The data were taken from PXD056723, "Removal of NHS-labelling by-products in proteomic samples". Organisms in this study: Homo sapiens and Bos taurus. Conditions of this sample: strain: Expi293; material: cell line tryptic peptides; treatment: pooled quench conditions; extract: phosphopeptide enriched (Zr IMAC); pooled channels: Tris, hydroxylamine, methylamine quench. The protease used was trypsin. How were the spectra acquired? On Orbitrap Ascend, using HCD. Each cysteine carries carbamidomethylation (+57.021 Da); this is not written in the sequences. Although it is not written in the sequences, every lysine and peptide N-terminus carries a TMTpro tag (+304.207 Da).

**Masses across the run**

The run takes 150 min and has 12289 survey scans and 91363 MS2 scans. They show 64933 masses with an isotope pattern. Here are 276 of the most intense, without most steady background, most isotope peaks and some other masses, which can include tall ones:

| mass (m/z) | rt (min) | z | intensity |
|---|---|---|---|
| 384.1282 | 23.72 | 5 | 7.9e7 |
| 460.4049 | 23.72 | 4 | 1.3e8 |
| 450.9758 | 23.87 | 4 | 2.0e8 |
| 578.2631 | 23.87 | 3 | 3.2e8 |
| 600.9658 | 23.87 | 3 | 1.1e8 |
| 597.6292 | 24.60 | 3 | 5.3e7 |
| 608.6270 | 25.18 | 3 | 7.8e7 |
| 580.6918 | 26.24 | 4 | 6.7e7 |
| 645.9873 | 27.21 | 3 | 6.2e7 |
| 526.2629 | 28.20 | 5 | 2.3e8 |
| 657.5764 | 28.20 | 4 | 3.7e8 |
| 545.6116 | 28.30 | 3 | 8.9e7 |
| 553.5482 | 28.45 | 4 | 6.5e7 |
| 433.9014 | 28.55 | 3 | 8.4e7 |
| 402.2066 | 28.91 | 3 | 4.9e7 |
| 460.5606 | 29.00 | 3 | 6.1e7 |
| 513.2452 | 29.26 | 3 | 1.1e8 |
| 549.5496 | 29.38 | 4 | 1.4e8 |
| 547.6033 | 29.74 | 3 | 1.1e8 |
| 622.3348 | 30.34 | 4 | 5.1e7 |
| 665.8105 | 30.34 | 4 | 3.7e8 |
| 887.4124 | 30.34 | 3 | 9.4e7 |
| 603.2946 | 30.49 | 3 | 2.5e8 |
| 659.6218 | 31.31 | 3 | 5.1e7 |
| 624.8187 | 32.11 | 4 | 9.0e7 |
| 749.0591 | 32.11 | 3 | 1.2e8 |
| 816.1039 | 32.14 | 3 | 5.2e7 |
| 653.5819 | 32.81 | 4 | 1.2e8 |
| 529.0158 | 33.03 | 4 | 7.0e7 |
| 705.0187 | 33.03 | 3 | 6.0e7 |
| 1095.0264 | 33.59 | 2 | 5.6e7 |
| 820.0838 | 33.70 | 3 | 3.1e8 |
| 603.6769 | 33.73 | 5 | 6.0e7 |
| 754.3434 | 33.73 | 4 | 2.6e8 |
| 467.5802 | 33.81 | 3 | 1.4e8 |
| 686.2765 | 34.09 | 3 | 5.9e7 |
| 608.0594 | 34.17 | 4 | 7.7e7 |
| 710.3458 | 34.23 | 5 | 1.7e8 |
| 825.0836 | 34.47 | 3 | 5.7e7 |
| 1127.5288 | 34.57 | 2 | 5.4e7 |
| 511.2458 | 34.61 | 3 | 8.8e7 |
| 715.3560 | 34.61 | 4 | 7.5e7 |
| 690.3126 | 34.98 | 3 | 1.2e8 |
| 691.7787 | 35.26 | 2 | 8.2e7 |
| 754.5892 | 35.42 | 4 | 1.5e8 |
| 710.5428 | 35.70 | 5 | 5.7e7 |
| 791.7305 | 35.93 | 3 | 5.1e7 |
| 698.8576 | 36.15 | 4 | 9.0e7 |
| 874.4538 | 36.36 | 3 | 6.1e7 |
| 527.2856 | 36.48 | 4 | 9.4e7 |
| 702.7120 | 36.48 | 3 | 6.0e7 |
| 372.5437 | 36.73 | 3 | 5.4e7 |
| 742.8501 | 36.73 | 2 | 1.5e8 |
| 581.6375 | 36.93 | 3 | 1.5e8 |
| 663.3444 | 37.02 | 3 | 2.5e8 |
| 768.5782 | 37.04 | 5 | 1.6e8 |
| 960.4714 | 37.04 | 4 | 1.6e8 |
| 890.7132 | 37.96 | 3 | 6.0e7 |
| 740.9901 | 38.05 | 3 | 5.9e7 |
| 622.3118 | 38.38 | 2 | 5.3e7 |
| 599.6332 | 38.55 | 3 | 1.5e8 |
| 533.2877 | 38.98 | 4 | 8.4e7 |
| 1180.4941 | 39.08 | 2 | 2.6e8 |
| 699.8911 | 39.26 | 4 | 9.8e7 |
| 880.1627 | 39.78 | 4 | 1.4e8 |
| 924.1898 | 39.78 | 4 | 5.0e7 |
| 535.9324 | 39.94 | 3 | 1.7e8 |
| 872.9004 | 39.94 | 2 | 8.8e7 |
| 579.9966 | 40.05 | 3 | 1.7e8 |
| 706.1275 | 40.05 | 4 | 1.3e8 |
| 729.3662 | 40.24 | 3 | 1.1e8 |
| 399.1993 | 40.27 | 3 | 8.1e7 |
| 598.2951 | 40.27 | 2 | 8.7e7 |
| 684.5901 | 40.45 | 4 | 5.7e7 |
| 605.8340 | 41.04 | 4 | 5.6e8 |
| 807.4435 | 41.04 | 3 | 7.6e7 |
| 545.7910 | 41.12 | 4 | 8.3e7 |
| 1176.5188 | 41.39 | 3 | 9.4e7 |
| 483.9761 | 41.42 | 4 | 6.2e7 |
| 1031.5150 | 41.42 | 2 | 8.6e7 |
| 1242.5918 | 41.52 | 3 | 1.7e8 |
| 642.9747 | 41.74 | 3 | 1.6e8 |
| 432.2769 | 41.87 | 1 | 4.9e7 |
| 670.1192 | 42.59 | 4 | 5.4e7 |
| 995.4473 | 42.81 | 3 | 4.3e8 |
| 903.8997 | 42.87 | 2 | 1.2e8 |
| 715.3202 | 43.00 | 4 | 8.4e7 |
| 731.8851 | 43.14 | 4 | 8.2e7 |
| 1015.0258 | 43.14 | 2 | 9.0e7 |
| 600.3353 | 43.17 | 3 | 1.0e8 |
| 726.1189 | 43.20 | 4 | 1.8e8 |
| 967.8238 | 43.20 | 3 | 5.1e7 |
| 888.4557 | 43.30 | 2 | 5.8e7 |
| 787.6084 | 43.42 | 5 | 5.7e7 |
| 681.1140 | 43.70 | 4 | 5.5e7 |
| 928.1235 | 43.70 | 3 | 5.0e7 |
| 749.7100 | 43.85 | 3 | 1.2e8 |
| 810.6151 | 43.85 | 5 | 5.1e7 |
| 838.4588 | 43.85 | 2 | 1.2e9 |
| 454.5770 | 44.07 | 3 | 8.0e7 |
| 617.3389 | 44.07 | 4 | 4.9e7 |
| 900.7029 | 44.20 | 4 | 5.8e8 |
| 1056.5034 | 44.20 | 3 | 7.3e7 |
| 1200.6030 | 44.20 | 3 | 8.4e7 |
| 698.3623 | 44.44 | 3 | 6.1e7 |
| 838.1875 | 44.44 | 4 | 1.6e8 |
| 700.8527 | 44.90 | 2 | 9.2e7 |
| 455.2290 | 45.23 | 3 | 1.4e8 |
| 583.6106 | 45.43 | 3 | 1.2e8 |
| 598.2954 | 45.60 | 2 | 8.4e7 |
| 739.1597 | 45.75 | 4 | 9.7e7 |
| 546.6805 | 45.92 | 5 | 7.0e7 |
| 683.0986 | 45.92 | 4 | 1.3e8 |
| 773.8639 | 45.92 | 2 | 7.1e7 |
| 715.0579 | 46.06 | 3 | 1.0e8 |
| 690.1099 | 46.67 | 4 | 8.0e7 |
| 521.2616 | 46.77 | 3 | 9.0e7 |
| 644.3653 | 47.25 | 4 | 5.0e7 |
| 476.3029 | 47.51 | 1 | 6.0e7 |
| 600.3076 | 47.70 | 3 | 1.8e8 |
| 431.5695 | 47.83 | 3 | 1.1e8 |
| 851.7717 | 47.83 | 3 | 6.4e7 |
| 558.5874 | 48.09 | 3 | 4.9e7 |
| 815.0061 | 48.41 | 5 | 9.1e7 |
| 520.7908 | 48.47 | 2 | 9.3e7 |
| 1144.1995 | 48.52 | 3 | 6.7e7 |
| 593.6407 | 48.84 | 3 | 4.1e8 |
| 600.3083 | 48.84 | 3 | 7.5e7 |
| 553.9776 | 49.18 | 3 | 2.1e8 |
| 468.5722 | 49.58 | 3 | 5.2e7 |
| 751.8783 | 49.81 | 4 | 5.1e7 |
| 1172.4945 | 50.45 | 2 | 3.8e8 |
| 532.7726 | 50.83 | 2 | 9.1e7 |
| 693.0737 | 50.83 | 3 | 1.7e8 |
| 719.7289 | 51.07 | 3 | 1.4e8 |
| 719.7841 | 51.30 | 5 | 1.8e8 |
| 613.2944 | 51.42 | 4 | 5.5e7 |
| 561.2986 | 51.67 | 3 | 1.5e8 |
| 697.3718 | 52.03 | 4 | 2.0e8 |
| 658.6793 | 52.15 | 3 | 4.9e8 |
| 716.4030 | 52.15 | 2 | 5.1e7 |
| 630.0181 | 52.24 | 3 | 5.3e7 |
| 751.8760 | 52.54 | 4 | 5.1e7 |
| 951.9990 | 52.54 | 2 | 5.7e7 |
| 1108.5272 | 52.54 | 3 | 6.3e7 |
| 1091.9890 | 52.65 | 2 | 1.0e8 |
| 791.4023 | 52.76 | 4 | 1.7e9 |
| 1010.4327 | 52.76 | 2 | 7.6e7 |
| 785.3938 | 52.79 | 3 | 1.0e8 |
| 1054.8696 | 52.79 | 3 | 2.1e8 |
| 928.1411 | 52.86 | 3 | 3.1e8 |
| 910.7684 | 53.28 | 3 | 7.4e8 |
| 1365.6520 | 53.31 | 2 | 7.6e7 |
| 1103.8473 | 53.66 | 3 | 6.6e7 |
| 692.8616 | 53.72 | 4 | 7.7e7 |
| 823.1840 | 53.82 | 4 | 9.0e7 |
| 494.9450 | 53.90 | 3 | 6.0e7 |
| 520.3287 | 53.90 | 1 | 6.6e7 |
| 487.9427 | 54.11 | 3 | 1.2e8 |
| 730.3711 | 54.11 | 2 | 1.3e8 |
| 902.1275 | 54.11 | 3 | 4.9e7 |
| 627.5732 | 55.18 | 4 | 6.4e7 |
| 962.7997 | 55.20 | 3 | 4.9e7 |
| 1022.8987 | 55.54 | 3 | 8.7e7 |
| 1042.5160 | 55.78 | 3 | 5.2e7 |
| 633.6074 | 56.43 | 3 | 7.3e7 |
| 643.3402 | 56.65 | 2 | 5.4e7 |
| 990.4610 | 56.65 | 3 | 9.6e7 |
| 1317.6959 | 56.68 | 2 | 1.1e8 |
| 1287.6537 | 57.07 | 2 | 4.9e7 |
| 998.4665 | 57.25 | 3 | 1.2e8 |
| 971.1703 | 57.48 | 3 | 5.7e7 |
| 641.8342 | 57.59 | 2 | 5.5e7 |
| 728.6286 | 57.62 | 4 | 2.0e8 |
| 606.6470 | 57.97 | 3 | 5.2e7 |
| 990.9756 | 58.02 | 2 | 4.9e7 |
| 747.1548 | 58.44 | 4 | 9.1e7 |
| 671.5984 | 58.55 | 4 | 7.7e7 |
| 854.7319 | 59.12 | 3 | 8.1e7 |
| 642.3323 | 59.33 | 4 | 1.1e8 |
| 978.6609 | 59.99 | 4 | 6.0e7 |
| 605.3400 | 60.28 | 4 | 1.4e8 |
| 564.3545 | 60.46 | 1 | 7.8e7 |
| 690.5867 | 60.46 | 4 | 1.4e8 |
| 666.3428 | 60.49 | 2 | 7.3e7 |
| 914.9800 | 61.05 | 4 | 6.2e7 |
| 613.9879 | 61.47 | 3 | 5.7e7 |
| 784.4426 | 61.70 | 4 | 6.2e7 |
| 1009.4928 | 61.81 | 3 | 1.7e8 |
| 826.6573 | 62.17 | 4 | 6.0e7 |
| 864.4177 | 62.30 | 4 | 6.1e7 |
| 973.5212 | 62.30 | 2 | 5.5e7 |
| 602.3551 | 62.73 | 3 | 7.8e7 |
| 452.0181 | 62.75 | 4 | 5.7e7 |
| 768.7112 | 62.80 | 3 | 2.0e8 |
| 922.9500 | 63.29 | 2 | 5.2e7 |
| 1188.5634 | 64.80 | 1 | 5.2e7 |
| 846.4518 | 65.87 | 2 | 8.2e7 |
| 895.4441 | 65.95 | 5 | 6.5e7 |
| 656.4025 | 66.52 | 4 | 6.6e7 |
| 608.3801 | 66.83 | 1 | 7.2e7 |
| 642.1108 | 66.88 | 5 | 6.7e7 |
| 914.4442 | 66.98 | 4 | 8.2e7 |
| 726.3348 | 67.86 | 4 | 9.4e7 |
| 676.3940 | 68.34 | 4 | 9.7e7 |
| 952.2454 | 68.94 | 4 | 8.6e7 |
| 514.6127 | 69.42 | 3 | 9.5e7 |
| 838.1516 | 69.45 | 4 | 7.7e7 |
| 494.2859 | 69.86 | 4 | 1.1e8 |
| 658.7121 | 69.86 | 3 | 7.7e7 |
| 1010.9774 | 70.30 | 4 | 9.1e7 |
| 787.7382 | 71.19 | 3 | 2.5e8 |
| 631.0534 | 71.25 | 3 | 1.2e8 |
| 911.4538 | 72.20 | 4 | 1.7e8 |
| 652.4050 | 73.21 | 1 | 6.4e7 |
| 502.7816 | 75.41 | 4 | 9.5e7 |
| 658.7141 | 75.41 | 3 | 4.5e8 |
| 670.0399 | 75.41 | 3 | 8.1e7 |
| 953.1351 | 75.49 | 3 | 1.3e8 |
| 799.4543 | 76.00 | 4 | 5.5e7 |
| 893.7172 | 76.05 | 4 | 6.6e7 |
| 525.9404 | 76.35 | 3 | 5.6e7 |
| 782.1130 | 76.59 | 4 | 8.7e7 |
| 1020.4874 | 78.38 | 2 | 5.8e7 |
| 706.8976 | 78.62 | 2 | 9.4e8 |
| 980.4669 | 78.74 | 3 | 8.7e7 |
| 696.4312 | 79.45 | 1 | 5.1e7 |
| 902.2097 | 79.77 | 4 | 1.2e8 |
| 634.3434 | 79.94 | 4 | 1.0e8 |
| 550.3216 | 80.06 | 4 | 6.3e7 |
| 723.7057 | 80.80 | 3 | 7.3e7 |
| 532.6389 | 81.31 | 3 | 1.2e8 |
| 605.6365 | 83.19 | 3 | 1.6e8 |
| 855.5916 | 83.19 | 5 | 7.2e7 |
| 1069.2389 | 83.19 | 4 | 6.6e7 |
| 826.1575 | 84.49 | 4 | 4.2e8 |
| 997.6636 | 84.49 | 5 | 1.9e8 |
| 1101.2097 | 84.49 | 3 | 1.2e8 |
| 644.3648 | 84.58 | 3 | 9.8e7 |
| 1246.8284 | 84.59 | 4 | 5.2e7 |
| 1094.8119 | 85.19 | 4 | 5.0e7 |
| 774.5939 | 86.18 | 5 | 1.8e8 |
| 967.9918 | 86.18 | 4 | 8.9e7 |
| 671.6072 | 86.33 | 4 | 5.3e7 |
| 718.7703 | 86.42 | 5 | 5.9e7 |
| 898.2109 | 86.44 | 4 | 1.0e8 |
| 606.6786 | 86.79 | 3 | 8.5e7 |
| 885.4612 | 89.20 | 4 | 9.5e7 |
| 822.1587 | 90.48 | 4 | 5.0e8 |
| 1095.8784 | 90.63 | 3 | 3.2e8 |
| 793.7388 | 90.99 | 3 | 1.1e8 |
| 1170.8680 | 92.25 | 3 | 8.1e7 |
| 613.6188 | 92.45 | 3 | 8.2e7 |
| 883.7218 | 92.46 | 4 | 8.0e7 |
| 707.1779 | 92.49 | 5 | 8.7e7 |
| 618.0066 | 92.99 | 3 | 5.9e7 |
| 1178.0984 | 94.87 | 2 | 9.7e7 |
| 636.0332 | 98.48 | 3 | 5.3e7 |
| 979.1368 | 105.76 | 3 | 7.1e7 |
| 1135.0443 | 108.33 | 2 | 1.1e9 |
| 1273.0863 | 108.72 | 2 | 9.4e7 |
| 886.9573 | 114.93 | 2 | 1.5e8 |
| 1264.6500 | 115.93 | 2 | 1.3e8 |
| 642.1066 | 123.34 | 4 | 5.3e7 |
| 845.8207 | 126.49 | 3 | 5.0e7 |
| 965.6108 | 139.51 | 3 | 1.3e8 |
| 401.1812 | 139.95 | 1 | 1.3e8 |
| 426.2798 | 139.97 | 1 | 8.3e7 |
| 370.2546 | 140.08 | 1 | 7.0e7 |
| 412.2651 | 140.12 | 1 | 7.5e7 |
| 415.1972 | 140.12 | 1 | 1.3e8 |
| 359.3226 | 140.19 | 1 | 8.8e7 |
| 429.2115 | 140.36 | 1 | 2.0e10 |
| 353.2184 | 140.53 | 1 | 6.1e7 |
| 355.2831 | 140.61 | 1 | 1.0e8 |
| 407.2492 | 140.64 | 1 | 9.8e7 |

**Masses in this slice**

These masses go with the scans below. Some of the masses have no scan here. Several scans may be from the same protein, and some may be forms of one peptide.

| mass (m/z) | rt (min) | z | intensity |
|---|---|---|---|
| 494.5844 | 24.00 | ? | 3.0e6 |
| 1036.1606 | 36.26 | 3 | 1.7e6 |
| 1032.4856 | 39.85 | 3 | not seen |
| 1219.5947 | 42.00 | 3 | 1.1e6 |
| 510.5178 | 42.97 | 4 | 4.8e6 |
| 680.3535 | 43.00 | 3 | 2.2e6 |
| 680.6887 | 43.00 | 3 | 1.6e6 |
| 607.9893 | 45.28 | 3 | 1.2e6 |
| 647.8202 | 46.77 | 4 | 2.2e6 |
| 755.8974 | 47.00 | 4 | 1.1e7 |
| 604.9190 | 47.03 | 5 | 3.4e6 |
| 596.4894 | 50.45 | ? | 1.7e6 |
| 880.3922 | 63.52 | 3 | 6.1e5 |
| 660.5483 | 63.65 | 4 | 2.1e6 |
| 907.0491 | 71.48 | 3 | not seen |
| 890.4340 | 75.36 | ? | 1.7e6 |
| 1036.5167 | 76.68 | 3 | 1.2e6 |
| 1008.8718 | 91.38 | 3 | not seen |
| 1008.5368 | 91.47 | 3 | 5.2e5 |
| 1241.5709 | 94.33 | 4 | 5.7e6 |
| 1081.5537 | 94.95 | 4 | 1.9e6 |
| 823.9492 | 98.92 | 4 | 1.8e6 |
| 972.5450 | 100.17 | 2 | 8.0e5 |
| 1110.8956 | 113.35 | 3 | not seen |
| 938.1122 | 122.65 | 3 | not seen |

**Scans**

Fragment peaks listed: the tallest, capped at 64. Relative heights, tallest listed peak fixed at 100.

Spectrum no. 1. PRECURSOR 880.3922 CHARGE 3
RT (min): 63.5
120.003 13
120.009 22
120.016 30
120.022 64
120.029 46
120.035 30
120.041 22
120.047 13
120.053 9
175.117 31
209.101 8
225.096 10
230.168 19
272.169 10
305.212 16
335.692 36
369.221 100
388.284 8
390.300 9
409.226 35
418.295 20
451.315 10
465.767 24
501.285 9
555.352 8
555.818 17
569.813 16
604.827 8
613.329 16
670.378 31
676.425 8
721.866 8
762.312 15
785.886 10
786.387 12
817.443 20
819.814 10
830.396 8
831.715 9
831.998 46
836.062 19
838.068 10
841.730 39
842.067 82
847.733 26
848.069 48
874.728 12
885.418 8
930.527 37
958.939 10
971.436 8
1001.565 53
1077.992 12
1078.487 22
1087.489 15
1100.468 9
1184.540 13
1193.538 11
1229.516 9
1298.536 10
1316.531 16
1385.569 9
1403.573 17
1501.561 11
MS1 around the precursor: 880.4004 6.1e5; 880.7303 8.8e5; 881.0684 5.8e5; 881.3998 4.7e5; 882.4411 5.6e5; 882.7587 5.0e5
Assigned peaks:
m/z 175.117: y1
m/z 272.169: y2
m/z 369.221: y3
m/z 1501.561: y13
m/z 819.814: y14^2
m/z 418.295: b1
m/z 555.352: b2
m/z 670.378: b3
m/z 335.692: b3^2
m/z 817.443: b4
m/z 409.226: b4^2
m/z 930.527: b5
m/z 465.767: b5^2
m/z 1001.565: b6
m/z 501.285: b6^2
m/z 569.813: b7^2
m/z 613.329: b8^2
m/z 785.886: b11^2
m/z 971.436: y9-H3PO4
m/z 1100.468: y10-H3PO4
m/z 1229.516: y11-H3PO4
m/z 1403.573: y13-H3PO4
m/z 390.300: a1
m/z 847.733: precursor-H3PO4^3
m/z 209.101: int. AH
m/z 225.096: int. HS
m/z 305.212: tag ion
m/z 786.387: b11^2 13C
m/z 848.069: precursor-H3PO4^3 13C
Proposed sequence: LHDFLAHSSEESEETSS(ph)PPR - fair, 65% or LHDFLAHSSEESEETS(ph)SPPR - speculative, 15% or LHDFLAHSSEESEET(ph)SSPPR - speculative, 10% or LHDFLAHSSEES(ph)EETSSPPR - speculative, 10%
Positional isomers that this scan does not fully resolve.

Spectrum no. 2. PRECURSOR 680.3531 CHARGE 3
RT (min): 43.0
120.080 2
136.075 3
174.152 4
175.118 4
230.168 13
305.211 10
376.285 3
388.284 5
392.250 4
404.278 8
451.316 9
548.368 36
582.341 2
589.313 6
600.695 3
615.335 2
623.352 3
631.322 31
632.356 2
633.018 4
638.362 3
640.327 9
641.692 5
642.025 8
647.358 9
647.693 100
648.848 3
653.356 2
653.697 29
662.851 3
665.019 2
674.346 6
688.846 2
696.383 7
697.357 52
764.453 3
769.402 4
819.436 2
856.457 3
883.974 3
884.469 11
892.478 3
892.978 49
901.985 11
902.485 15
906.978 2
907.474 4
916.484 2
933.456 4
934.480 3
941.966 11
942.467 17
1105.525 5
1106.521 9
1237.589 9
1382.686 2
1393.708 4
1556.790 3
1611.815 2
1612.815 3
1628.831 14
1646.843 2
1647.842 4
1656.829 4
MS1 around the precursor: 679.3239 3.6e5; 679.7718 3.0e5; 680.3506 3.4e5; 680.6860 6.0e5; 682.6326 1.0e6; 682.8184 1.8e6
Assigned peaks:
m/z 451.316: y1
m/z 548.368: y2
m/z 404.278: b1
m/z 696.383: b3
m/z 934.480: b5
m/z 589.313: b7^2
m/z 662.851: b8^2
m/z 697.357: y3-H2O
m/z 764.453: y4-H3PO4
m/z 623.352: y8-H3PO4^2
m/z 769.402: y10-H3PO4^2
m/z 916.484: b5-H2O
m/z 1393.708: b9-H3PO4
m/z 376.285: a1
m/z 647.693: precursor-H3PO4^3
m/z 674.346: precursor-H2O^3
m/z 120.080: immonium F
m/z 136.075: immonium Y
m/z 305.211: tag ion
Proposed sequence: VYEHTSRFS(ph)PK - firm, 99%

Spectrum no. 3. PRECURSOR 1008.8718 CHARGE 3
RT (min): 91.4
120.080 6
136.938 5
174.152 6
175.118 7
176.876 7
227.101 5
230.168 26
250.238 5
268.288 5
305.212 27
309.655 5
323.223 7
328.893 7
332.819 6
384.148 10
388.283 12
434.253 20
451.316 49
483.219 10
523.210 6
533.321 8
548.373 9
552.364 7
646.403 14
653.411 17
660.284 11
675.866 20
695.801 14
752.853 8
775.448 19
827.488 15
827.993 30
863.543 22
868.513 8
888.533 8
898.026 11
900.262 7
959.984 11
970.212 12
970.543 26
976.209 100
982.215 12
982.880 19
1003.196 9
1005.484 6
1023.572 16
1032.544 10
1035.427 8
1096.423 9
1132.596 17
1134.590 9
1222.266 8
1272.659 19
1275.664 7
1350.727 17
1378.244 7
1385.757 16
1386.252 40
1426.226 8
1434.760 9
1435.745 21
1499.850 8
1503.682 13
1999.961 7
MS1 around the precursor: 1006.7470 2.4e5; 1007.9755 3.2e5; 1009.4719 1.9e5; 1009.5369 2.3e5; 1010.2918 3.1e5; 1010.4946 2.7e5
Assigned peaks:
m/z 451.316: y1
m/z 552.364: y2
m/z 653.411: y3
m/z 863.543: y5
m/z 1023.572: y6
m/z 827.488: y9^2
m/z 434.253: b1
m/z 533.321: b2
m/z 646.403: b3
m/z 775.448: b4
m/z 888.533: b5
m/z 1132.596: b7
m/z 1272.659: b9-H3PO4
m/z 305.212: tag ion
m/z 827.993: y9^2 13C
Proposed sequence: EVIEIEDAS(ph)PTKCPITTK as its M+1 isotope - firm, 99%

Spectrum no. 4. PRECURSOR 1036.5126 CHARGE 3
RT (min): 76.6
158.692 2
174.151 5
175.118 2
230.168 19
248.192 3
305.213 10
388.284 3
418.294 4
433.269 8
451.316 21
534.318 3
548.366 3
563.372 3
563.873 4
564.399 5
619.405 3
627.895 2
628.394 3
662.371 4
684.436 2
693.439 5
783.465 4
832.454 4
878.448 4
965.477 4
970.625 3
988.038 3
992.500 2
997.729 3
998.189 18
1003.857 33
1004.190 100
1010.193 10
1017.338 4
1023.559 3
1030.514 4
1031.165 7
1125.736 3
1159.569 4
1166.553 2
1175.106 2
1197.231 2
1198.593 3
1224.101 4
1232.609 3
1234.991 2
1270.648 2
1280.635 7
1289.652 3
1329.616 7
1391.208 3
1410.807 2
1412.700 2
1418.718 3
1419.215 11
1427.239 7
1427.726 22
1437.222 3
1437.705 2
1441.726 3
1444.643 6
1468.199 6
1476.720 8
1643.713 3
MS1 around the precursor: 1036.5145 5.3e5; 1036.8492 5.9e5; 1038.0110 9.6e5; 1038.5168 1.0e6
Assigned peaks:
m/z 451.316: y1
m/z 564.399: y2
m/z 693.439: y3
m/z 1125.736: y4
m/z 563.372: y4^2
m/z 627.895: y5^2
m/z 684.436: y6^2
m/z 832.454: y8^2
m/z 433.269: b1
m/z 534.318: b2
m/z 662.371: b3
m/z 878.448: b5
m/z 965.477: b6
m/z 1166.553: b8
m/z 1329.616: b9
m/z 1444.643: b10
m/z 783.465: y8-H3PO4^2
m/z 1003.857: precursor-H3PO4^3
m/z 1030.514: precursor-H2O^3
m/z 305.213: tag ion
m/z 563.873: y4^2 13C
m/z 628.394: y5^2 13C
m/z 1004.190: precursor-H3PO4^3 13C
Proposed sequence: QTQSESSNYDS(ph)ELEKEIK - firm, 99%

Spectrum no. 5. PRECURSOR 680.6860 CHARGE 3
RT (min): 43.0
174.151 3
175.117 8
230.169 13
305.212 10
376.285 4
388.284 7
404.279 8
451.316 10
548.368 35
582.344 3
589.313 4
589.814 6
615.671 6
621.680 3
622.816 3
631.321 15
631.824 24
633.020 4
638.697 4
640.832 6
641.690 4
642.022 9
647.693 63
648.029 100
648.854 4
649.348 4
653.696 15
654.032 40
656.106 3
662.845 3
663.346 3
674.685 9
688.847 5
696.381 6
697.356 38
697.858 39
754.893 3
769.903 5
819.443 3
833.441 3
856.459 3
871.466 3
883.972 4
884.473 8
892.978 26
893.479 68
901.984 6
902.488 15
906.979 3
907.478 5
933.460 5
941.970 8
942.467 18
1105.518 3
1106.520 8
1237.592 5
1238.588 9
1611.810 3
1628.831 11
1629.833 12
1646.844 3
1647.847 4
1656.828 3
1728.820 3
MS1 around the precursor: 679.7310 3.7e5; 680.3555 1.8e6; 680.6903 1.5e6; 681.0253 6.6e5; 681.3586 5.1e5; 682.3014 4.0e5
Assigned peaks:
m/z 451.316: y1
m/z 548.368: y2
m/z 404.279: b1
m/z 696.381: b3
m/z 833.441: b4
m/z 589.313: b7^2
m/z 662.845: b8^2
m/z 697.356: y3-H2O
m/z 376.285: a1
m/z 647.693: precursor-H3PO4^3
m/z 305.212: tag ion
m/z 589.814: b7^2 13C
m/z 648.029: precursor-H3PO4^3 13C
m/z 663.346: b8^2 13C
Proposed sequence: VYEHTSRFS(ph)PK as its M+1 isotope - firm, 99%

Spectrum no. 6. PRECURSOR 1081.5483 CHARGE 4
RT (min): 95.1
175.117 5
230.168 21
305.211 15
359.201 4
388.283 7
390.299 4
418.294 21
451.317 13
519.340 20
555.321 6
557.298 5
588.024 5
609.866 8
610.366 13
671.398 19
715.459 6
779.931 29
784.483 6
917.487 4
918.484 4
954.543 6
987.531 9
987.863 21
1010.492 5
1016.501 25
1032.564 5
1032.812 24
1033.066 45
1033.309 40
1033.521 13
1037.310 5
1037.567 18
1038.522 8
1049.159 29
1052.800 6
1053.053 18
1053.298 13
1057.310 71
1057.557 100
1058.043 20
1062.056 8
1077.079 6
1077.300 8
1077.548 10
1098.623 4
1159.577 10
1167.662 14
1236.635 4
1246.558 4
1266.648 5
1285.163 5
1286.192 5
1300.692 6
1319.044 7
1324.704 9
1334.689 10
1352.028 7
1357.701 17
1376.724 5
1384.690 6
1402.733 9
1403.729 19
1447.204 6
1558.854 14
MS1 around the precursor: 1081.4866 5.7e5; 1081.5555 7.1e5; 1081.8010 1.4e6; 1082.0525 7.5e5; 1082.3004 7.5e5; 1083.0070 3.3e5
Assigned peaks:
m/z 451.317: y1
m/z 671.398: y3
m/z 609.866: y5^2
m/z 1558.854: y8
m/z 779.931: y8^2
m/z 1159.577: y15^2
m/z 917.487: y16^3
m/z 987.531: y18^3
m/z 418.294: b1
m/z 519.340: b2
m/z 715.459: b4
m/z 784.483: b5-H3PO4
m/z 1098.623: b8-H3PO4
m/z 954.543: b12-H3PO4^2
m/z 390.299: a1
m/z 1077.300: precursor-NH3^4
m/z 305.211: tag ion
m/z 987.863: y18^3 13C
m/z 1077.548: precursor-NH3^4 13C
Proposed sequence: LTPVS(ph)LSNS(ph)PIKGADCQEVPQDKDGYK - tentative, 60% or LTPVSLS(ph)NS(ph)PIKGADCQEVPQDKDGYK - speculative, 25% or LTPVS(ph)LS(ph)NSPIKGADCQEVPQDKDGYK - speculative, 5%
Positional isomers that this scan does not fully resolve.

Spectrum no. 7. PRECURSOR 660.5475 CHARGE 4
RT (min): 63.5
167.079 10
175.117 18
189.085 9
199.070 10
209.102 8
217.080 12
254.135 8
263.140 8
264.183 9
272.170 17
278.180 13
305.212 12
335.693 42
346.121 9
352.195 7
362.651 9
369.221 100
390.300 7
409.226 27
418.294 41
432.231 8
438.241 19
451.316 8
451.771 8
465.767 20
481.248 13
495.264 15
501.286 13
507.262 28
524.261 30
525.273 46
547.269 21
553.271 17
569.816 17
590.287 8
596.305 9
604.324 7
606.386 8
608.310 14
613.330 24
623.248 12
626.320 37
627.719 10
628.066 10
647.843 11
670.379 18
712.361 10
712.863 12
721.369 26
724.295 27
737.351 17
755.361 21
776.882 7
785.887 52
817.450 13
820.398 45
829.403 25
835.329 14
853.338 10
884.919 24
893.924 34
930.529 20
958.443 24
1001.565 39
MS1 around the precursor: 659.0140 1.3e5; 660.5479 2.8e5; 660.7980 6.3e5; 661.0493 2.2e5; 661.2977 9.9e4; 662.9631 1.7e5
Assigned peaks:
m/z 175.117: y1
m/z 272.170: y2
m/z 369.221: y3
m/z 623.248: y5
m/z 724.295: y6
m/z 362.651: y6^2
m/z 853.338: y7
m/z 418.294: b1
m/z 278.180: b2^2
m/z 670.379: b3
m/z 335.693: b3^2
m/z 817.450: b4
m/z 409.226: b4^2
m/z 930.529: b5
m/z 465.767: b5^2
m/z 1001.565: b6
m/z 501.286: b6^2
m/z 569.816: b7^2
m/z 613.330: b8^2
m/z 721.369: b10^2
m/z 481.248: b10^3
m/z 785.887: b11^2
m/z 524.261: b11^3
m/z 829.403: b12^2
m/z 553.271: b12^3
m/z 893.924: b13^2
m/z 958.443: b14^2
m/z 352.195: y3-NH3
m/z 525.273: y5-H3PO4
m/z 263.140: y5-H3PO4^2
m/z 626.320: y6-H3PO4
m/z 755.361: y7-H3PO4
m/z 835.329: y7-H2O
m/z 604.324: b8-H2O^2
m/z 647.843: b9-H2O^2
m/z 712.361: b10-H2O^2
m/z 776.882: b11-H2O^2
m/z 820.398: b12-H2O^2
m/z 884.919: b13-H2O^2
m/z 390.300: a1
m/z 189.085: int. TS
m/z 199.070: int. SE-H2O
m/z 209.102: int. AH
m/z 217.080: int. SE
m/z 346.121: int. SEE
m/z 305.212: tag ion
m/z 712.863: b10-H2O^2 13C
Proposed sequence: LHDFLAHSSEESEETSS(ph)PPR - firm, 98%

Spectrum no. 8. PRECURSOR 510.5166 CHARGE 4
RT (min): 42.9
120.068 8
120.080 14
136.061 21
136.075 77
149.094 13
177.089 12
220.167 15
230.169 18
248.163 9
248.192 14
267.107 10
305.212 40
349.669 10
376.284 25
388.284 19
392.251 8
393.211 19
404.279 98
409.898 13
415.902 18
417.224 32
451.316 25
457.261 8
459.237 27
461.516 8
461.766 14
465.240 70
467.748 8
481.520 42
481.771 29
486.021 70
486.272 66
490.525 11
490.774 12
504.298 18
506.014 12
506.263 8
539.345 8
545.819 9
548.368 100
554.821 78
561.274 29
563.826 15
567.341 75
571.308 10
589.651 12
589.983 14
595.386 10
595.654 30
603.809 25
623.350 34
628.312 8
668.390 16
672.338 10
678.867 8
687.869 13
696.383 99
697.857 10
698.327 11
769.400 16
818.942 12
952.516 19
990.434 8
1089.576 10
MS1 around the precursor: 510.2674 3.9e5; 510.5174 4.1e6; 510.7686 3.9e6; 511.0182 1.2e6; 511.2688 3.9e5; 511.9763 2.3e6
The same neutral mass as scan 2, at another charge and at about the same time. Shared peaks include that scan's b1, b3, y1 and y2.
Assigned peaks:
m/z 451.316: y1
m/z 548.368: y2
m/z 603.809: y7^2
m/z 672.338: y8^2
m/z 404.279: b1
m/z 567.341: b2
m/z 696.383: b3
m/z 417.224: b4^2
m/z 467.748: b5^2
m/z 393.211: b7^3
m/z 349.669: y3-NH3^2
m/z 504.298: y6-H3PO4^2
m/z 554.821: y7-H3PO4^2
m/z 623.350: y8-H3PO4^2
m/z 687.869: y9-H3PO4^2
m/z 769.400: y10-H3PO4^2
m/z 376.284: a1
m/z 539.345: a2
m/z 668.390: a3
m/z 486.021: precursor-H3PO4^4
m/z 506.014: precursor-H2O^4
m/z 506.263: precursor-NH3^4
m/z 267.107: int. EH
m/z 120.080: immonium F
m/z 136.075: immonium Y
m/z 305.212: tag ion
m/z 486.272: precursor-H3PO4^4 13C
Proposed sequence: VYEHTSRFS(ph)PK - good, 85% or VYEHTS(ph)RFSPK - speculative, 10%
Positional isomers that this scan does not fully resolve.

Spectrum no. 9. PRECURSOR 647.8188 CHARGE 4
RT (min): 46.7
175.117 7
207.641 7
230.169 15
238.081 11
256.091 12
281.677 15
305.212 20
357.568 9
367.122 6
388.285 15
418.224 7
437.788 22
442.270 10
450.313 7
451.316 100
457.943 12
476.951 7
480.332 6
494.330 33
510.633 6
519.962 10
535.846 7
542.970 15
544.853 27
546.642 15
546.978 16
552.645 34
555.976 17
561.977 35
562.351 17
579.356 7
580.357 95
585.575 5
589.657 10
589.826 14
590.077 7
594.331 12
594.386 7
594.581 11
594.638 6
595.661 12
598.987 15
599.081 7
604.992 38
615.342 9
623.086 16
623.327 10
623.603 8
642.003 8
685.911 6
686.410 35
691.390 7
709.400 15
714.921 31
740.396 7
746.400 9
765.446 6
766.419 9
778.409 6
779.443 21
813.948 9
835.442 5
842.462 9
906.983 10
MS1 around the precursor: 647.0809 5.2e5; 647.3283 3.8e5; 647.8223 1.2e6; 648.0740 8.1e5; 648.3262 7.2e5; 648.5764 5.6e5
Assigned peaks:
m/z 451.316: y1
m/z 580.357: y2
m/z 709.400: y3
m/z 766.419: y4
m/z 442.270: b1
m/z 437.788: b2^2
m/z 494.330: b3^2
m/z 544.853: b4^2
m/z 594.386: b5^2
m/z 562.351: y2-H2O
m/z 281.677: y2-H2O^2
m/z 691.390: y3-H2O
m/z 835.442: y5-H3PO4
m/z 418.224: y5-H3PO4^2
m/z 535.846: b4-H2O^2
m/z 686.410: b7-H3PO4^2
m/z 714.921: b8-H3PO4^2
m/z 779.443: b9-H3PO4^2
m/z 623.327: precursor-H3PO4^4
m/z 305.212: tag ion
Proposed sequence: HKLTVS(ph)DGES(ph)GEEK - firm, 98%

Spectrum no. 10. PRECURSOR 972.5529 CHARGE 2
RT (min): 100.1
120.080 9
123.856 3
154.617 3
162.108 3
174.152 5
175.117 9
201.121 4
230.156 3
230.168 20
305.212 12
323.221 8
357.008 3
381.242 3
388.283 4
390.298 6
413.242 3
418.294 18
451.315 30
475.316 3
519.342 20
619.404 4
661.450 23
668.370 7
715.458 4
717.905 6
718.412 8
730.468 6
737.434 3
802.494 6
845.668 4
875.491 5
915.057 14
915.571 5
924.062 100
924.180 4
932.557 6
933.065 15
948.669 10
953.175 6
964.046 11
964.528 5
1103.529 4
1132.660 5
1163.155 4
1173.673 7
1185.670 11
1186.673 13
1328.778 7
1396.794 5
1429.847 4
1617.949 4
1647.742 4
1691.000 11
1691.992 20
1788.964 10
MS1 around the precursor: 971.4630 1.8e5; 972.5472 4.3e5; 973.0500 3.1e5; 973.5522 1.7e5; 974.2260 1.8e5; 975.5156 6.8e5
Assigned peaks:
m/z 451.315: y1
m/z 661.450: y3
m/z 418.294: b1
m/z 519.342: b2
m/z 715.458: b4
m/z 802.494: b5
m/z 915.571: b6
m/z 730.468: y4-H3PO4
m/z 1185.670: b9-H3PO4
m/z 390.298: a1
m/z 305.212: tag ion
m/z 1186.673: b9-H3PO4 13C
Proposed sequence: LTPVSLSNS(ph)PIK - good, 95%

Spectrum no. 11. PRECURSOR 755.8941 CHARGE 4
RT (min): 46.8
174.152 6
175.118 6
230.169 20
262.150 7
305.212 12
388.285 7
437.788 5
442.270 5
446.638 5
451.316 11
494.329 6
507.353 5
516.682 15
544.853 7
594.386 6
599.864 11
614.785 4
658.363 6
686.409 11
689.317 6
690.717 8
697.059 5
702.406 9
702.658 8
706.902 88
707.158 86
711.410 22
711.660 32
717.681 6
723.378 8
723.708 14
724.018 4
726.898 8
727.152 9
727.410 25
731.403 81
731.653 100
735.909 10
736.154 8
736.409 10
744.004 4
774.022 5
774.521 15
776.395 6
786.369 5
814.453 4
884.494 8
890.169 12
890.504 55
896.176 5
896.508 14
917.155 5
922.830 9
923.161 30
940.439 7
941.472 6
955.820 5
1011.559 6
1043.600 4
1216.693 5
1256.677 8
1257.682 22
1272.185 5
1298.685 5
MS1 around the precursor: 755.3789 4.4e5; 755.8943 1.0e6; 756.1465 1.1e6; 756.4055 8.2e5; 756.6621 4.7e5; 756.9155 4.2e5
Against scan 9, this peptide measures about 432.30 Da heavier. The peaks in common include scan 9's b1, b2^2, b3^2, b4^2, b5^2 and y1.
Assigned peaks:
m/z 451.316: y1
m/z 599.864: y5^2
m/z 776.395: y8^2
m/z 442.270: b1
m/z 437.788: b2^2
m/z 494.329: b3^2
m/z 544.853: b4^2
m/z 594.386: b5^2
m/z 940.439: b11^2
m/z 727.410: y8-H3PO4^2
m/z 686.409: b7-H3PO4^2
m/z 731.403: precursor-H3PO4^4
m/z 305.212: tag ion
m/z 731.653: precursor-H3PO4^4 13C
Proposed sequence: HKLTVS(ph)DGES(ph)GEEKK - firm, 98%

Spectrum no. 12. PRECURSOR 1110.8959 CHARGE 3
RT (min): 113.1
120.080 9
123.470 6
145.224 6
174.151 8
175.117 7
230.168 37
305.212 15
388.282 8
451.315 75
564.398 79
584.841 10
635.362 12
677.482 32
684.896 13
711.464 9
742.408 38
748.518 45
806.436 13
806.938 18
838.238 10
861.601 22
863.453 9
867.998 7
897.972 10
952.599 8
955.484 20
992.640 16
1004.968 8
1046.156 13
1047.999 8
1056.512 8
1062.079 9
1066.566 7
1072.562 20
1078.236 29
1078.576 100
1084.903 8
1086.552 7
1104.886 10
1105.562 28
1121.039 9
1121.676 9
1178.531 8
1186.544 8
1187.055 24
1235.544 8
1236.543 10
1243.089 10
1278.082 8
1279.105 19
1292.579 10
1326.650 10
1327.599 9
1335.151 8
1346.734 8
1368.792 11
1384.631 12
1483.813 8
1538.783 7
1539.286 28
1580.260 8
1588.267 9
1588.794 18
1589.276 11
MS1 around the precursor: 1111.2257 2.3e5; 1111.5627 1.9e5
Assigned peaks:
m/z 451.315: y1
m/z 564.398: y2
m/z 677.482: y3
m/z 748.518: y4
m/z 861.601: y5
m/z 992.640: y6
m/z 1121.676: y7
m/z 952.599: b3
m/z 584.841: b5^2
m/z 635.362: b6^2
m/z 1368.792: b7
m/z 684.896: b7^2
m/z 1483.813: b8
m/z 742.408: b8^2
m/z 806.436: b9^2
m/z 863.453: b10^2
m/z 1235.544: b16^2
m/z 1327.599: b18^2
m/z 897.972: b11-H3PO4^2
m/z 955.484: b12-H3PO4^2
m/z 1056.512: b14-H3PO4^2
m/z 1121.039: b15-H3PO4^2
m/z 1186.544: b16-H3PO4^2
m/z 1243.089: b17-H3PO4^2
m/z 1335.151: b19-H3PO4^2
m/z 1078.236: precursor-H3PO4^3
m/z 1104.886: precursor-H2O^3
m/z 305.212: tag ion
m/z 806.938: b9^2 13C
m/z 1078.576: precursor-H3PO4^3 13C
Proposed sequence: SKQSETVDQNS(ph)DSDEMLAILK - good, 95%

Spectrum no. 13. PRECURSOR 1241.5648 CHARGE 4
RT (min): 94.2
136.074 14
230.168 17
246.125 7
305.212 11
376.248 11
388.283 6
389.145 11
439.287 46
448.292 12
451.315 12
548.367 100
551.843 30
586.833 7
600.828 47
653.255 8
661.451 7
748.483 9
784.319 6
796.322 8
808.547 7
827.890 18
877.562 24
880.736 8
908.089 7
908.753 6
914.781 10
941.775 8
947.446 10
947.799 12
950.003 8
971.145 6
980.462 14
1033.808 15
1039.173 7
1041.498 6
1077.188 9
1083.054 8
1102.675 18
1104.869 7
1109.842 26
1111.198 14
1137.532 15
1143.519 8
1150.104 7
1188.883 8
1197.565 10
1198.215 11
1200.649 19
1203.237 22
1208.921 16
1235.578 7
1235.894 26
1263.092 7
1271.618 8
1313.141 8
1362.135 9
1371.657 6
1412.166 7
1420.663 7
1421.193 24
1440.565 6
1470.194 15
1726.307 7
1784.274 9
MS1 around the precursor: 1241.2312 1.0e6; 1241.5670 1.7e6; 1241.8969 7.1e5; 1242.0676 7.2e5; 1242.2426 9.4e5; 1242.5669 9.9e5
Assigned peaks:
m/z 451.315: y1
m/z 548.367: y2
m/z 661.451: y3
m/z 748.483: y4
m/z 827.890: b8^2
m/z 1362.135: y22-NH3^2
m/z 136.074: immonium Y
m/z 305.212: tag ion
Proposed sequence: Y(ph)VESDDEKPLDDETVNEDASNENSENDITMQSLPK - speculative, 30% or YVES(ph)DDEKPLDDETVNEDASNENSENDITMQSLPK - speculative, 25% or something else - tentative, 45%
Positional isomers that this scan does not fully resolve.

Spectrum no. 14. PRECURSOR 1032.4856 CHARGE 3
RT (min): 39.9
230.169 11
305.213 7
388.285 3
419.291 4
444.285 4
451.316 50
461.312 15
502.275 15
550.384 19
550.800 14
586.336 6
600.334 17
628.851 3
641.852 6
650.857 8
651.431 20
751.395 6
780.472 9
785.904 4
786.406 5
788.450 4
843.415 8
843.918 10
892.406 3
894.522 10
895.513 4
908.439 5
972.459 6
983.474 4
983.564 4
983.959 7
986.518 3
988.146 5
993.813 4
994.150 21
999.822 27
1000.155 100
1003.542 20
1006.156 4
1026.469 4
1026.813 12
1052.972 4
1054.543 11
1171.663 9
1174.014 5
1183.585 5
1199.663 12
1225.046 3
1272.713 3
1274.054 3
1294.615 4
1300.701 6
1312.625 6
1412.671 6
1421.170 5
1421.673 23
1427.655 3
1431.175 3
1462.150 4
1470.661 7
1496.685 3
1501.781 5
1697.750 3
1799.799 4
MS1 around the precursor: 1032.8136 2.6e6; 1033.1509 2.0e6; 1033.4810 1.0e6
Assigned peaks:
m/z 451.316: y1
m/z 550.384: y2
m/z 651.431: y3
m/z 780.472: y4
m/z 894.522: y5
m/z 1054.543: y6
m/z 1183.585: y7
m/z 1312.625: y8
m/z 1427.655: y9
m/z 461.312: b1
m/z 788.450: b4
m/z 1003.542: b6
m/z 502.275: b6^2
m/z 550.800: b7^2
m/z 1199.663: b8
m/z 600.334: b8^2
m/z 1300.701: b9
m/z 650.857: b9^2
m/z 1501.781: b11
m/z 751.395: b11^2
m/z 892.406: b13^2
m/z 1294.615: y8-H2O
m/z 1496.685: y10-H3PO4
m/z 1697.750: y12-H3PO4
m/z 986.518: b6-NH3
m/z 641.852: b9-H2O^2
m/z 785.904: b12-H3PO4^2
m/z 843.415: b13-H3PO4^2
m/z 972.459: b15-H3PO4^2
m/z 1174.014: b18-H3PO4^2
m/z 1171.663: a8
m/z 1272.713: a9
m/z 999.822: precursor-H3PO4^3
m/z 1026.469: precursor-H2O^3
m/z 1026.813: precursor-NH3^3
m/z 305.213: tag ion
m/z 786.406: b12-H3PO4^2 13C
m/z 843.918: b13-H3PO4^2 13C
Proposed sequence: RPTETNPVTSNS(ph)DEECNETVK - firm, 98%

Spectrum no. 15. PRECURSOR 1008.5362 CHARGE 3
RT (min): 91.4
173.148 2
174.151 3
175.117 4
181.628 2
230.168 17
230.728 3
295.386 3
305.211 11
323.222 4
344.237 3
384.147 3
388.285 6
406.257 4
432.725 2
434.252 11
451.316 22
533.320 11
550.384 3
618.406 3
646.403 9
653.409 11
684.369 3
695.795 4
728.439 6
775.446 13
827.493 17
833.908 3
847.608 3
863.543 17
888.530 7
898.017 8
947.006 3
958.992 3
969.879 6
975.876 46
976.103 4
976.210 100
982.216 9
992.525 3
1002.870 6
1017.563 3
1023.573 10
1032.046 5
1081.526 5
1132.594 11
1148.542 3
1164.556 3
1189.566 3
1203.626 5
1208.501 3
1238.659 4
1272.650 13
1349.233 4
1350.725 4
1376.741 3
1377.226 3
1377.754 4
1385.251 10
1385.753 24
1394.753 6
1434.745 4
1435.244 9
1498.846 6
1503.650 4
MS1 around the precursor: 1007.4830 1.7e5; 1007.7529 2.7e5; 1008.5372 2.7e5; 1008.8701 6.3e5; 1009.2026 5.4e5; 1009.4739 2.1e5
Assigned peaks:
m/z 451.316: y1
m/z 653.409: y3
m/z 863.543: y5
m/z 1023.573: y6
m/z 728.439: y7^2
m/z 827.493: y9^2
m/z 434.252: b1
m/z 533.320: b2
m/z 646.403: b3
m/z 775.446: b4
m/z 888.530: b5
m/z 1017.563: b6
m/z 1132.594: b7
m/z 1203.626: b8
m/z 1272.650: b9-H3PO4
m/z 1032.046: b13-H3PO4^2
m/z 406.257: a1
m/z 618.406: a3
m/z 975.876: precursor-H3PO4^3
m/z 305.211: tag ion
m/z 976.210: precursor-H3PO4^3 13C
Proposed sequence: EVIEIEDAS(ph)PTKCPITTK - firm, 99%

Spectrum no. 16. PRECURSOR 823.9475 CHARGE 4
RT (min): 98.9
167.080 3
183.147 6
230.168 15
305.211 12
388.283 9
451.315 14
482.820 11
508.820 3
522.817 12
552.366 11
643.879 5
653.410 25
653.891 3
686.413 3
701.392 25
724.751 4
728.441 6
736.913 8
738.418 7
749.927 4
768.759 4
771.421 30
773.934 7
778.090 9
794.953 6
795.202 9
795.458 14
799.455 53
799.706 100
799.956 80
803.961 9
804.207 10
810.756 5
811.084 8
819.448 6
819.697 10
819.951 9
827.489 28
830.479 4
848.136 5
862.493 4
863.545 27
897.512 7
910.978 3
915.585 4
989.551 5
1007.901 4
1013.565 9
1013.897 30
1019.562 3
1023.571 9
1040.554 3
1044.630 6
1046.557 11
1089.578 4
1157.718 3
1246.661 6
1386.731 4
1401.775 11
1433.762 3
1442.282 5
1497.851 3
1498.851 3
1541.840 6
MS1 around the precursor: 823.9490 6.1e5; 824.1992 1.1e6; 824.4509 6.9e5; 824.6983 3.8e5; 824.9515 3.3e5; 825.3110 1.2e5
Compared with scan 15, the neutral mass is about 269.17 Da heavier. Recurring here: that scan's y1, y3, y5, y6, y7^2 and y9^2. Shifted by that mass: that scan's b3 to 915.585 (b5 here), b4 to 1044.630 (b6 here), b5 to 1157.718 (b7 here), b7 to 1401.775 (b9 here).
Assigned peaks:
m/z 451.315: y1
m/z 552.366: y2
m/z 653.410: y3
m/z 863.545: y5
m/z 1023.571: y6
m/z 728.441: y7^2
m/z 827.489: y9^2
m/z 915.585: b5
m/z 1044.630: b6
m/z 522.817: b6^2
m/z 1157.718: b7
m/z 643.879: b8^2
m/z 1401.775: b9
m/z 701.392: b9^2
m/z 736.913: b10^2
m/z 810.756: b15^3
m/z 897.512: y11-H3PO4^2
m/z 686.413: b3-NH3
m/z 1541.840: b11-H3PO4
m/z 771.421: b11-H3PO4^2
m/z 819.951: b12-H3PO4^2
m/z 799.455: precursor-H3PO4^4
m/z 819.448: precursor-H2O^4
m/z 819.697: precursor-NH3^4
m/z 305.211: tag ion
m/z 799.706: precursor-H3PO4^4 13C
m/z 799.956: precursor-H3PO4^4 13C2
m/z 811.084: b15^3 13C
Proposed sequence: LREVIEIEDAS(ph)PTKCPITTK - firm, 99%

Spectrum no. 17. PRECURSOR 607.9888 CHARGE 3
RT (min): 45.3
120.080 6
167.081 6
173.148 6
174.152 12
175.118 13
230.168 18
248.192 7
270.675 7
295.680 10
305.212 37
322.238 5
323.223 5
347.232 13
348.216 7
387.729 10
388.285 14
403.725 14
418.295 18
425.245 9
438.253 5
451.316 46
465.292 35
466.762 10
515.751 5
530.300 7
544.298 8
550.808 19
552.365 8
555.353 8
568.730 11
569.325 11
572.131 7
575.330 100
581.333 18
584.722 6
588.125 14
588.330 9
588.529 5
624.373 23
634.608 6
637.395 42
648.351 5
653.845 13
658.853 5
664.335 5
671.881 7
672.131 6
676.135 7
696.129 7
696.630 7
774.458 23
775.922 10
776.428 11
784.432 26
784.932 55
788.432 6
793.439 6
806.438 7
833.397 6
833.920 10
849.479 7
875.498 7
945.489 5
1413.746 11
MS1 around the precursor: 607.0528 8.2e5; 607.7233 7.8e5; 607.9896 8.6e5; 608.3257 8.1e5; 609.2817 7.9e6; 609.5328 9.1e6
Assigned peaks:
m/z 451.316: y1
m/z 637.395: y2
m/z 774.458: y3
m/z 387.729: y3^2
m/z 875.498: y4
m/z 438.253: y4^2
m/z 550.808: y6^2
m/z 418.295: b1
m/z 555.353: b2
m/z 653.845: y8-H3PO4^2
m/z 624.373: b3-H3PO4
m/z 849.479: b5-H3PO4
m/z 425.245: b5-H3PO4^2
m/z 515.751: b6-H2O^2
m/z 544.298: b7-H3PO4^2
m/z 575.330: precursor-H3PO4^3
m/z 305.212: tag ion
Proposed sequence: LHS(ph)PQTHWK - firm, 99%

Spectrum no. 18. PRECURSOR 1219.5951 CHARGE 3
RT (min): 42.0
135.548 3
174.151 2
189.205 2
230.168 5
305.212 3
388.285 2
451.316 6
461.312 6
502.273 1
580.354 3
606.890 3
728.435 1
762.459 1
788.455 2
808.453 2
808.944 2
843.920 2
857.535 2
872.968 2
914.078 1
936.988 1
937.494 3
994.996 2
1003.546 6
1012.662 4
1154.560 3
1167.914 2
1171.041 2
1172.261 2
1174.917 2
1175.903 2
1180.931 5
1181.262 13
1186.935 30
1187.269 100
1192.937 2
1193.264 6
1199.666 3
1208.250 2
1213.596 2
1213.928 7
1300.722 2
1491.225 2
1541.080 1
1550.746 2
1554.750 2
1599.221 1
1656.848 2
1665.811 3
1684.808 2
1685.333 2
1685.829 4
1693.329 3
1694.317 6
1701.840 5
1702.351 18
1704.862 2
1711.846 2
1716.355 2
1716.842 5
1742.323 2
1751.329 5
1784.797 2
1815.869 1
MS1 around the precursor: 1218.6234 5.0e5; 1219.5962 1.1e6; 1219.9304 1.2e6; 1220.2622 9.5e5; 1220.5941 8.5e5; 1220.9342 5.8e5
Against scan 14, this peptide measures about 561.33 Da heavier. Recurring here: scan 14's b1, b4, b6, b6^2, b8, b9 and y1.
Assigned peaks:
m/z 451.316: y1
m/z 580.354: y2
m/z 1012.662: y3
m/z 606.890: y5^2
m/z 728.435: y7^2
m/z 808.453: y8^2
m/z 872.968: y9^2
m/z 937.494: y10^2
m/z 994.996: y11^2
m/z 461.312: b1
m/z 788.455: b4
m/z 1003.546: b6
m/z 502.273: b6^2
m/z 1199.666: b8
m/z 1300.722: b9
m/z 1685.829: b13-H3PO4
m/z 1554.750: b22-H3PO4^2
m/z 1186.935: precursor-H3PO4^3
m/z 1213.596: precursor-H2O^3
m/z 1213.928: precursor-NH3^3
m/z 305.212: tag ion
m/z 1187.269: precursor-H3PO4^3 13C
Proposed sequence: RPTETNPVTS(ph)NSDEECNETVKEK - tentative, 55% or RPTETNPVTSNS(ph)DEECNETVKEK - tentative, 40%
Positional isomers that this scan does not fully resolve.

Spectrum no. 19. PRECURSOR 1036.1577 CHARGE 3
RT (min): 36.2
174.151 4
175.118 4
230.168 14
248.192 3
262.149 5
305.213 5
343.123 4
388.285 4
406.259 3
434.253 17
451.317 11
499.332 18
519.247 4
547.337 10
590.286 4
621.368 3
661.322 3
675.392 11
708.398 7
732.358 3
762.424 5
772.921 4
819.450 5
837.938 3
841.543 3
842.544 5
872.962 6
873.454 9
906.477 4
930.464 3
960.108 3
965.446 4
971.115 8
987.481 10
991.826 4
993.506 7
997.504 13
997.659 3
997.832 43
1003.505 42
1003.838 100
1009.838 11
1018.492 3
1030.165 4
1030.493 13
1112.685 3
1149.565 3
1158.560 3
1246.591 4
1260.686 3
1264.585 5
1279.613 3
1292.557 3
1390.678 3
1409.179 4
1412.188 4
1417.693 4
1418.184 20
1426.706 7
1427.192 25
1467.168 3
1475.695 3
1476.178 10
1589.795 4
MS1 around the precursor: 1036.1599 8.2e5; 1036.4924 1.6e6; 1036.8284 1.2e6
Assigned peaks:
m/z 451.317: y1
m/z 997.659: y3
m/z 499.332: y3^2
m/z 1112.685: y4
m/z 621.368: y5^2
m/z 708.398: y7^2
m/z 772.921: y8^2
m/z 872.962: y10^2
m/z 930.464: y11^2
m/z 434.253: b1
m/z 547.337: b2
m/z 675.392: b3
m/z 762.424: b4
m/z 819.450: b5
m/z 906.477: b6
m/z 993.506: b7
m/z 1149.565: b9-H3PO4
m/z 1264.585: b10-H3PO4
m/z 406.259: a1
m/z 1003.505: precursor-H3PO4^3
m/z 1030.165: precursor-H2O^3
m/z 1030.493: precursor-NH3^3
m/z 305.213: tag ion
m/z 1003.838: precursor-H3PO4^3 13C
Proposed sequence: EIQSGSSSS(ph)DAEESSEDNKK - tentative, 50% or EIQSGSSS(ph)SDAEESSEDNKK - tentative, 45% or EIQSGSS(ph)SSDAEESSEDNKK - speculative, 5%
Positional isomers that this scan does not fully resolve.

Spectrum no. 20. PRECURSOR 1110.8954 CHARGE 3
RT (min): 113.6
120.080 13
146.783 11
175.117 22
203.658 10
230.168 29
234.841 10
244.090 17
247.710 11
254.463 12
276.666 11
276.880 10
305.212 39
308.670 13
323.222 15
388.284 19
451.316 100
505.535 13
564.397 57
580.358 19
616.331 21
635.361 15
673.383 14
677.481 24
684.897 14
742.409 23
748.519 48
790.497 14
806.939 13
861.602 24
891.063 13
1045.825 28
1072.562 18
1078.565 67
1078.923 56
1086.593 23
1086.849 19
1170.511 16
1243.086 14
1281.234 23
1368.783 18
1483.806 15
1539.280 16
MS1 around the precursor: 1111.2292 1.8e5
Assigned peaks:
m/z 451.316: y1
m/z 564.397: y2
m/z 677.481: y3
m/z 748.519: y4
m/z 861.602: y5
m/z 635.361: b6^2
m/z 1368.783: b7
m/z 684.897: b7^2
m/z 1483.806: b8
m/z 742.409: b8^2
m/z 1243.086: b17-H3PO4^2
m/z 305.212: tag ion
Proposed sequence: SKQSETVDQNSDS(ph)DEMLAILK - tentative, 45% or SKQSETVDQNS(ph)DSDEMLAILK - tentative, 45%
Positional isomers that this scan does not fully resolve.

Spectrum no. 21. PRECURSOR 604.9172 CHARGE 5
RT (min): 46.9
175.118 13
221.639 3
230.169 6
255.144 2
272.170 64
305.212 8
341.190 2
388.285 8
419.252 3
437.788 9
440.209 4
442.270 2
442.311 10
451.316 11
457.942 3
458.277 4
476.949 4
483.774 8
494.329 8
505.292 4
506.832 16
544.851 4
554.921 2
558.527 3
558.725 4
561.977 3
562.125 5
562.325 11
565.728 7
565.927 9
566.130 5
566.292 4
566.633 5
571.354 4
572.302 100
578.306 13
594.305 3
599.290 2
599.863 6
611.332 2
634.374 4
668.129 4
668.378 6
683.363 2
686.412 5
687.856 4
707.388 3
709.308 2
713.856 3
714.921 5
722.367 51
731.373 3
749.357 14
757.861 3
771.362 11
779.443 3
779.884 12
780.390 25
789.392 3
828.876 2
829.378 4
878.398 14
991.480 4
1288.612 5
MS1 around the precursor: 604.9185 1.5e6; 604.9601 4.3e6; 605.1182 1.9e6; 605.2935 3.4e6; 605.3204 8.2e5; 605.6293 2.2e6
Same neutral mass as scan 11, in a different charge state and at about the same time. Recurring here: scan 11's b1, b2^2, b3^2, b4^2, y1 and y5^2.
Assigned peaks:
m/z 451.316: y1
m/z 442.311: y2^2
m/z 506.832: y3^2
m/z 571.354: y4^2
m/z 599.863: y5^2
m/z 683.363: y6^2
m/z 442.270: b1
m/z 221.639: b1^2
m/z 437.788: b2^2
m/z 494.329: b3^2
m/z 544.851: b4^2
m/z 634.374: y6-H3PO4^2
m/z 686.412: b7-H3PO4^2
m/z 714.921: b8-H3PO4^2
m/z 779.443: b9-H3PO4^2
m/z 305.212: tag ion
Proposed sequence: HKLTVS(ph)DGES(ph)GEEKK - firm, 98%

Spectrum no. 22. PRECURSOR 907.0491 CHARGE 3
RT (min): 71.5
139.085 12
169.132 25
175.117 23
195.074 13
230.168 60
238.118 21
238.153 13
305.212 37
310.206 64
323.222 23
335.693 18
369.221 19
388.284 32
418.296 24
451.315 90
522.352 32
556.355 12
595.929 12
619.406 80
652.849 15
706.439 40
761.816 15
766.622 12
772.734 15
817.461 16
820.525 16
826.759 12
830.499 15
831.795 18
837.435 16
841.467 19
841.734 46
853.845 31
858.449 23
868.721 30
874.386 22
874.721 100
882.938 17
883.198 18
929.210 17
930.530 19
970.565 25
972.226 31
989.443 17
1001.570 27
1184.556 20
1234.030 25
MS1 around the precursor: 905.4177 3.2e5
Assigned peaks:
m/z 175.117: y1
m/z 369.221: y3
m/z 989.443: y9
m/z 418.296: b1
m/z 335.693: b3^2
m/z 930.530: b5
m/z 1001.570: b6
m/z 874.386: precursor-H3PO4^3
m/z 305.212: tag ion
Proposed sequence: LHDFLAHS(ph)S(ph)EESEETSSPPR - tentative, 45% or LHDFLAHSSEESEETS(ph)S(ph)PPR - speculative, 5% or LHDFLAHS(ph)SEESEETSS(ph)PPR - speculative, 5% or LHDFLAHSSEES(ph)EETSS(ph)PPR - speculative, 5% or something else - tentative, 40%
Positional isomers that this scan does not fully resolve.

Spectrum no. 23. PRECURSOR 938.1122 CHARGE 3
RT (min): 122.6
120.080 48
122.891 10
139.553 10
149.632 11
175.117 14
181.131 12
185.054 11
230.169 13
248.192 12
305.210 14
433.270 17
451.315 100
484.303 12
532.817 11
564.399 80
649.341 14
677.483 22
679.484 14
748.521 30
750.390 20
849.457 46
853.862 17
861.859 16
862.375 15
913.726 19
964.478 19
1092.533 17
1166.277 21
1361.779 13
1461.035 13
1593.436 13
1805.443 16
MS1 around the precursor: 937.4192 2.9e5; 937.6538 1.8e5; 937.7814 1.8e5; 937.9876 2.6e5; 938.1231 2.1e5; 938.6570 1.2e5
Against scan 12, the neutral mass is about 518.35 Da lighter. Shared peaks include that scan's y1, y2, y3 and y4.
Assigned peaks:
m/z 451.315: y1
m/z 564.399: y2
m/z 677.483: y3
m/z 748.521: y4
m/z 433.270: b1
m/z 649.341: b3
m/z 750.390: b4
m/z 849.457: b5
m/z 964.478: b6
m/z 1092.533: b7
m/z 305.210: tag ion
Proposed sequence: QSETVDQN(deam)S(ph)DSDEMLAILK - fair, 65% or QSETVDQNS(ph)DSDEMLAILK as its M+1 isotope - speculative, 10% or QSETVDQNSDS(ph)DEMLAILK as its M+1 isotope - speculative, 10%

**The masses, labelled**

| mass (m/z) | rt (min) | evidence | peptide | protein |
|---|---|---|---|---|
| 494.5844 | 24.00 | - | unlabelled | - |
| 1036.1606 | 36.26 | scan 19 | EIQSGSSSS(ph)DAEESSEDNKK (site uncertain) | ATRX |
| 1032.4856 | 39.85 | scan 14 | RPTETNPVTSNS(ph)DEECNETVK | ATRX |
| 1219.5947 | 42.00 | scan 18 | RPTETNPVTS(ph)NSDEECNETVKEK (site uncertain) | ATRX |
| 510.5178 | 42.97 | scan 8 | VYEHTSRFS(ph)PK (site uncertain) | ATRX |
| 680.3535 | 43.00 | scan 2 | VYEHTSRFS(ph)PK | ATRX |
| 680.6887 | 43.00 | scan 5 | VYEHTSRFS(ph)PK as its M+1 isotope | ATRX |
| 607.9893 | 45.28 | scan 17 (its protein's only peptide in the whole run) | LHS(ph)PQTHWK | ANKZF1 (rests on one peptide) |
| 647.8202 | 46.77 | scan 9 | HKLTVS(ph)DGES(ph)GEEK | ATRX |
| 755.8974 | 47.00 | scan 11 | HKLTVS(ph)DGES(ph)GEEKK | ATRX |
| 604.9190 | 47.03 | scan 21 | HKLTVS(ph)DGES(ph)GEEKK | ATRX |
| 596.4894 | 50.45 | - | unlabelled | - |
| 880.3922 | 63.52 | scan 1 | LHDFLAHSSEESEETSS(ph)PPR (site uncertain) | ATRX |
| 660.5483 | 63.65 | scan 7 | LHDFLAHSSEESEETSS(ph)PPR | ATRX |
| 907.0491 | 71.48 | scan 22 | LHDFLAHS(ph)S(ph)EESEETSSPPR (only a guess) | ATRX, if the peptide is right |
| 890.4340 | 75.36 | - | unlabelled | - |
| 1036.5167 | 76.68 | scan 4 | QTQSESSNYDS(ph)ELEKEIK | ATRX |
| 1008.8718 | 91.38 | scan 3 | EVIEIEDAS(ph)PTKCPITTK as its M+1 isotope | ATRX |
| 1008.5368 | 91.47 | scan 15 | EVIEIEDAS(ph)PTKCPITTK | ATRX |
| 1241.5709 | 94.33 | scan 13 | Y(ph)VESDDEKPLDDETVNEDASNENSENDITMQSLPK (only a guess) | ATRX, if the peptide is right |
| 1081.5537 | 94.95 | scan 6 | LTPVS(ph)LSNS(ph)PIKGADCQEVPQDKDGYK (site uncertain) | ATRX |
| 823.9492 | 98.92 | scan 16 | LREVIEIEDAS(ph)PTKCPITTK | ATRX |
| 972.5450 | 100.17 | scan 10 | LTPVSLSNS(ph)PIK | ATRX |
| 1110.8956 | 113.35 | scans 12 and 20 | SKQSETVDQNS(ph)DSDEMLAILK | ATRX |
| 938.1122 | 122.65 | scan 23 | QSETVDQN(deam)S(ph)DSDEMLAILK (modification uncertain) | ATRX |

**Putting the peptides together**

- Scans 1, 2, 3, 4, 5, 6, 7, 8, 9, 10, 11, 12, 14, 15, 16, 18, 19, 20, 21 and 23: 14 peptides of Transcriptional regulator ATRX (ATRX, P46100). These scans cover residues 18-37, 308-318, 590-616, 666-688, 719-739, 809-826, 1148-1167, 1343-1357 and 1517-1536 of its 2492 residues. Scans 13 and 22 may belong here too.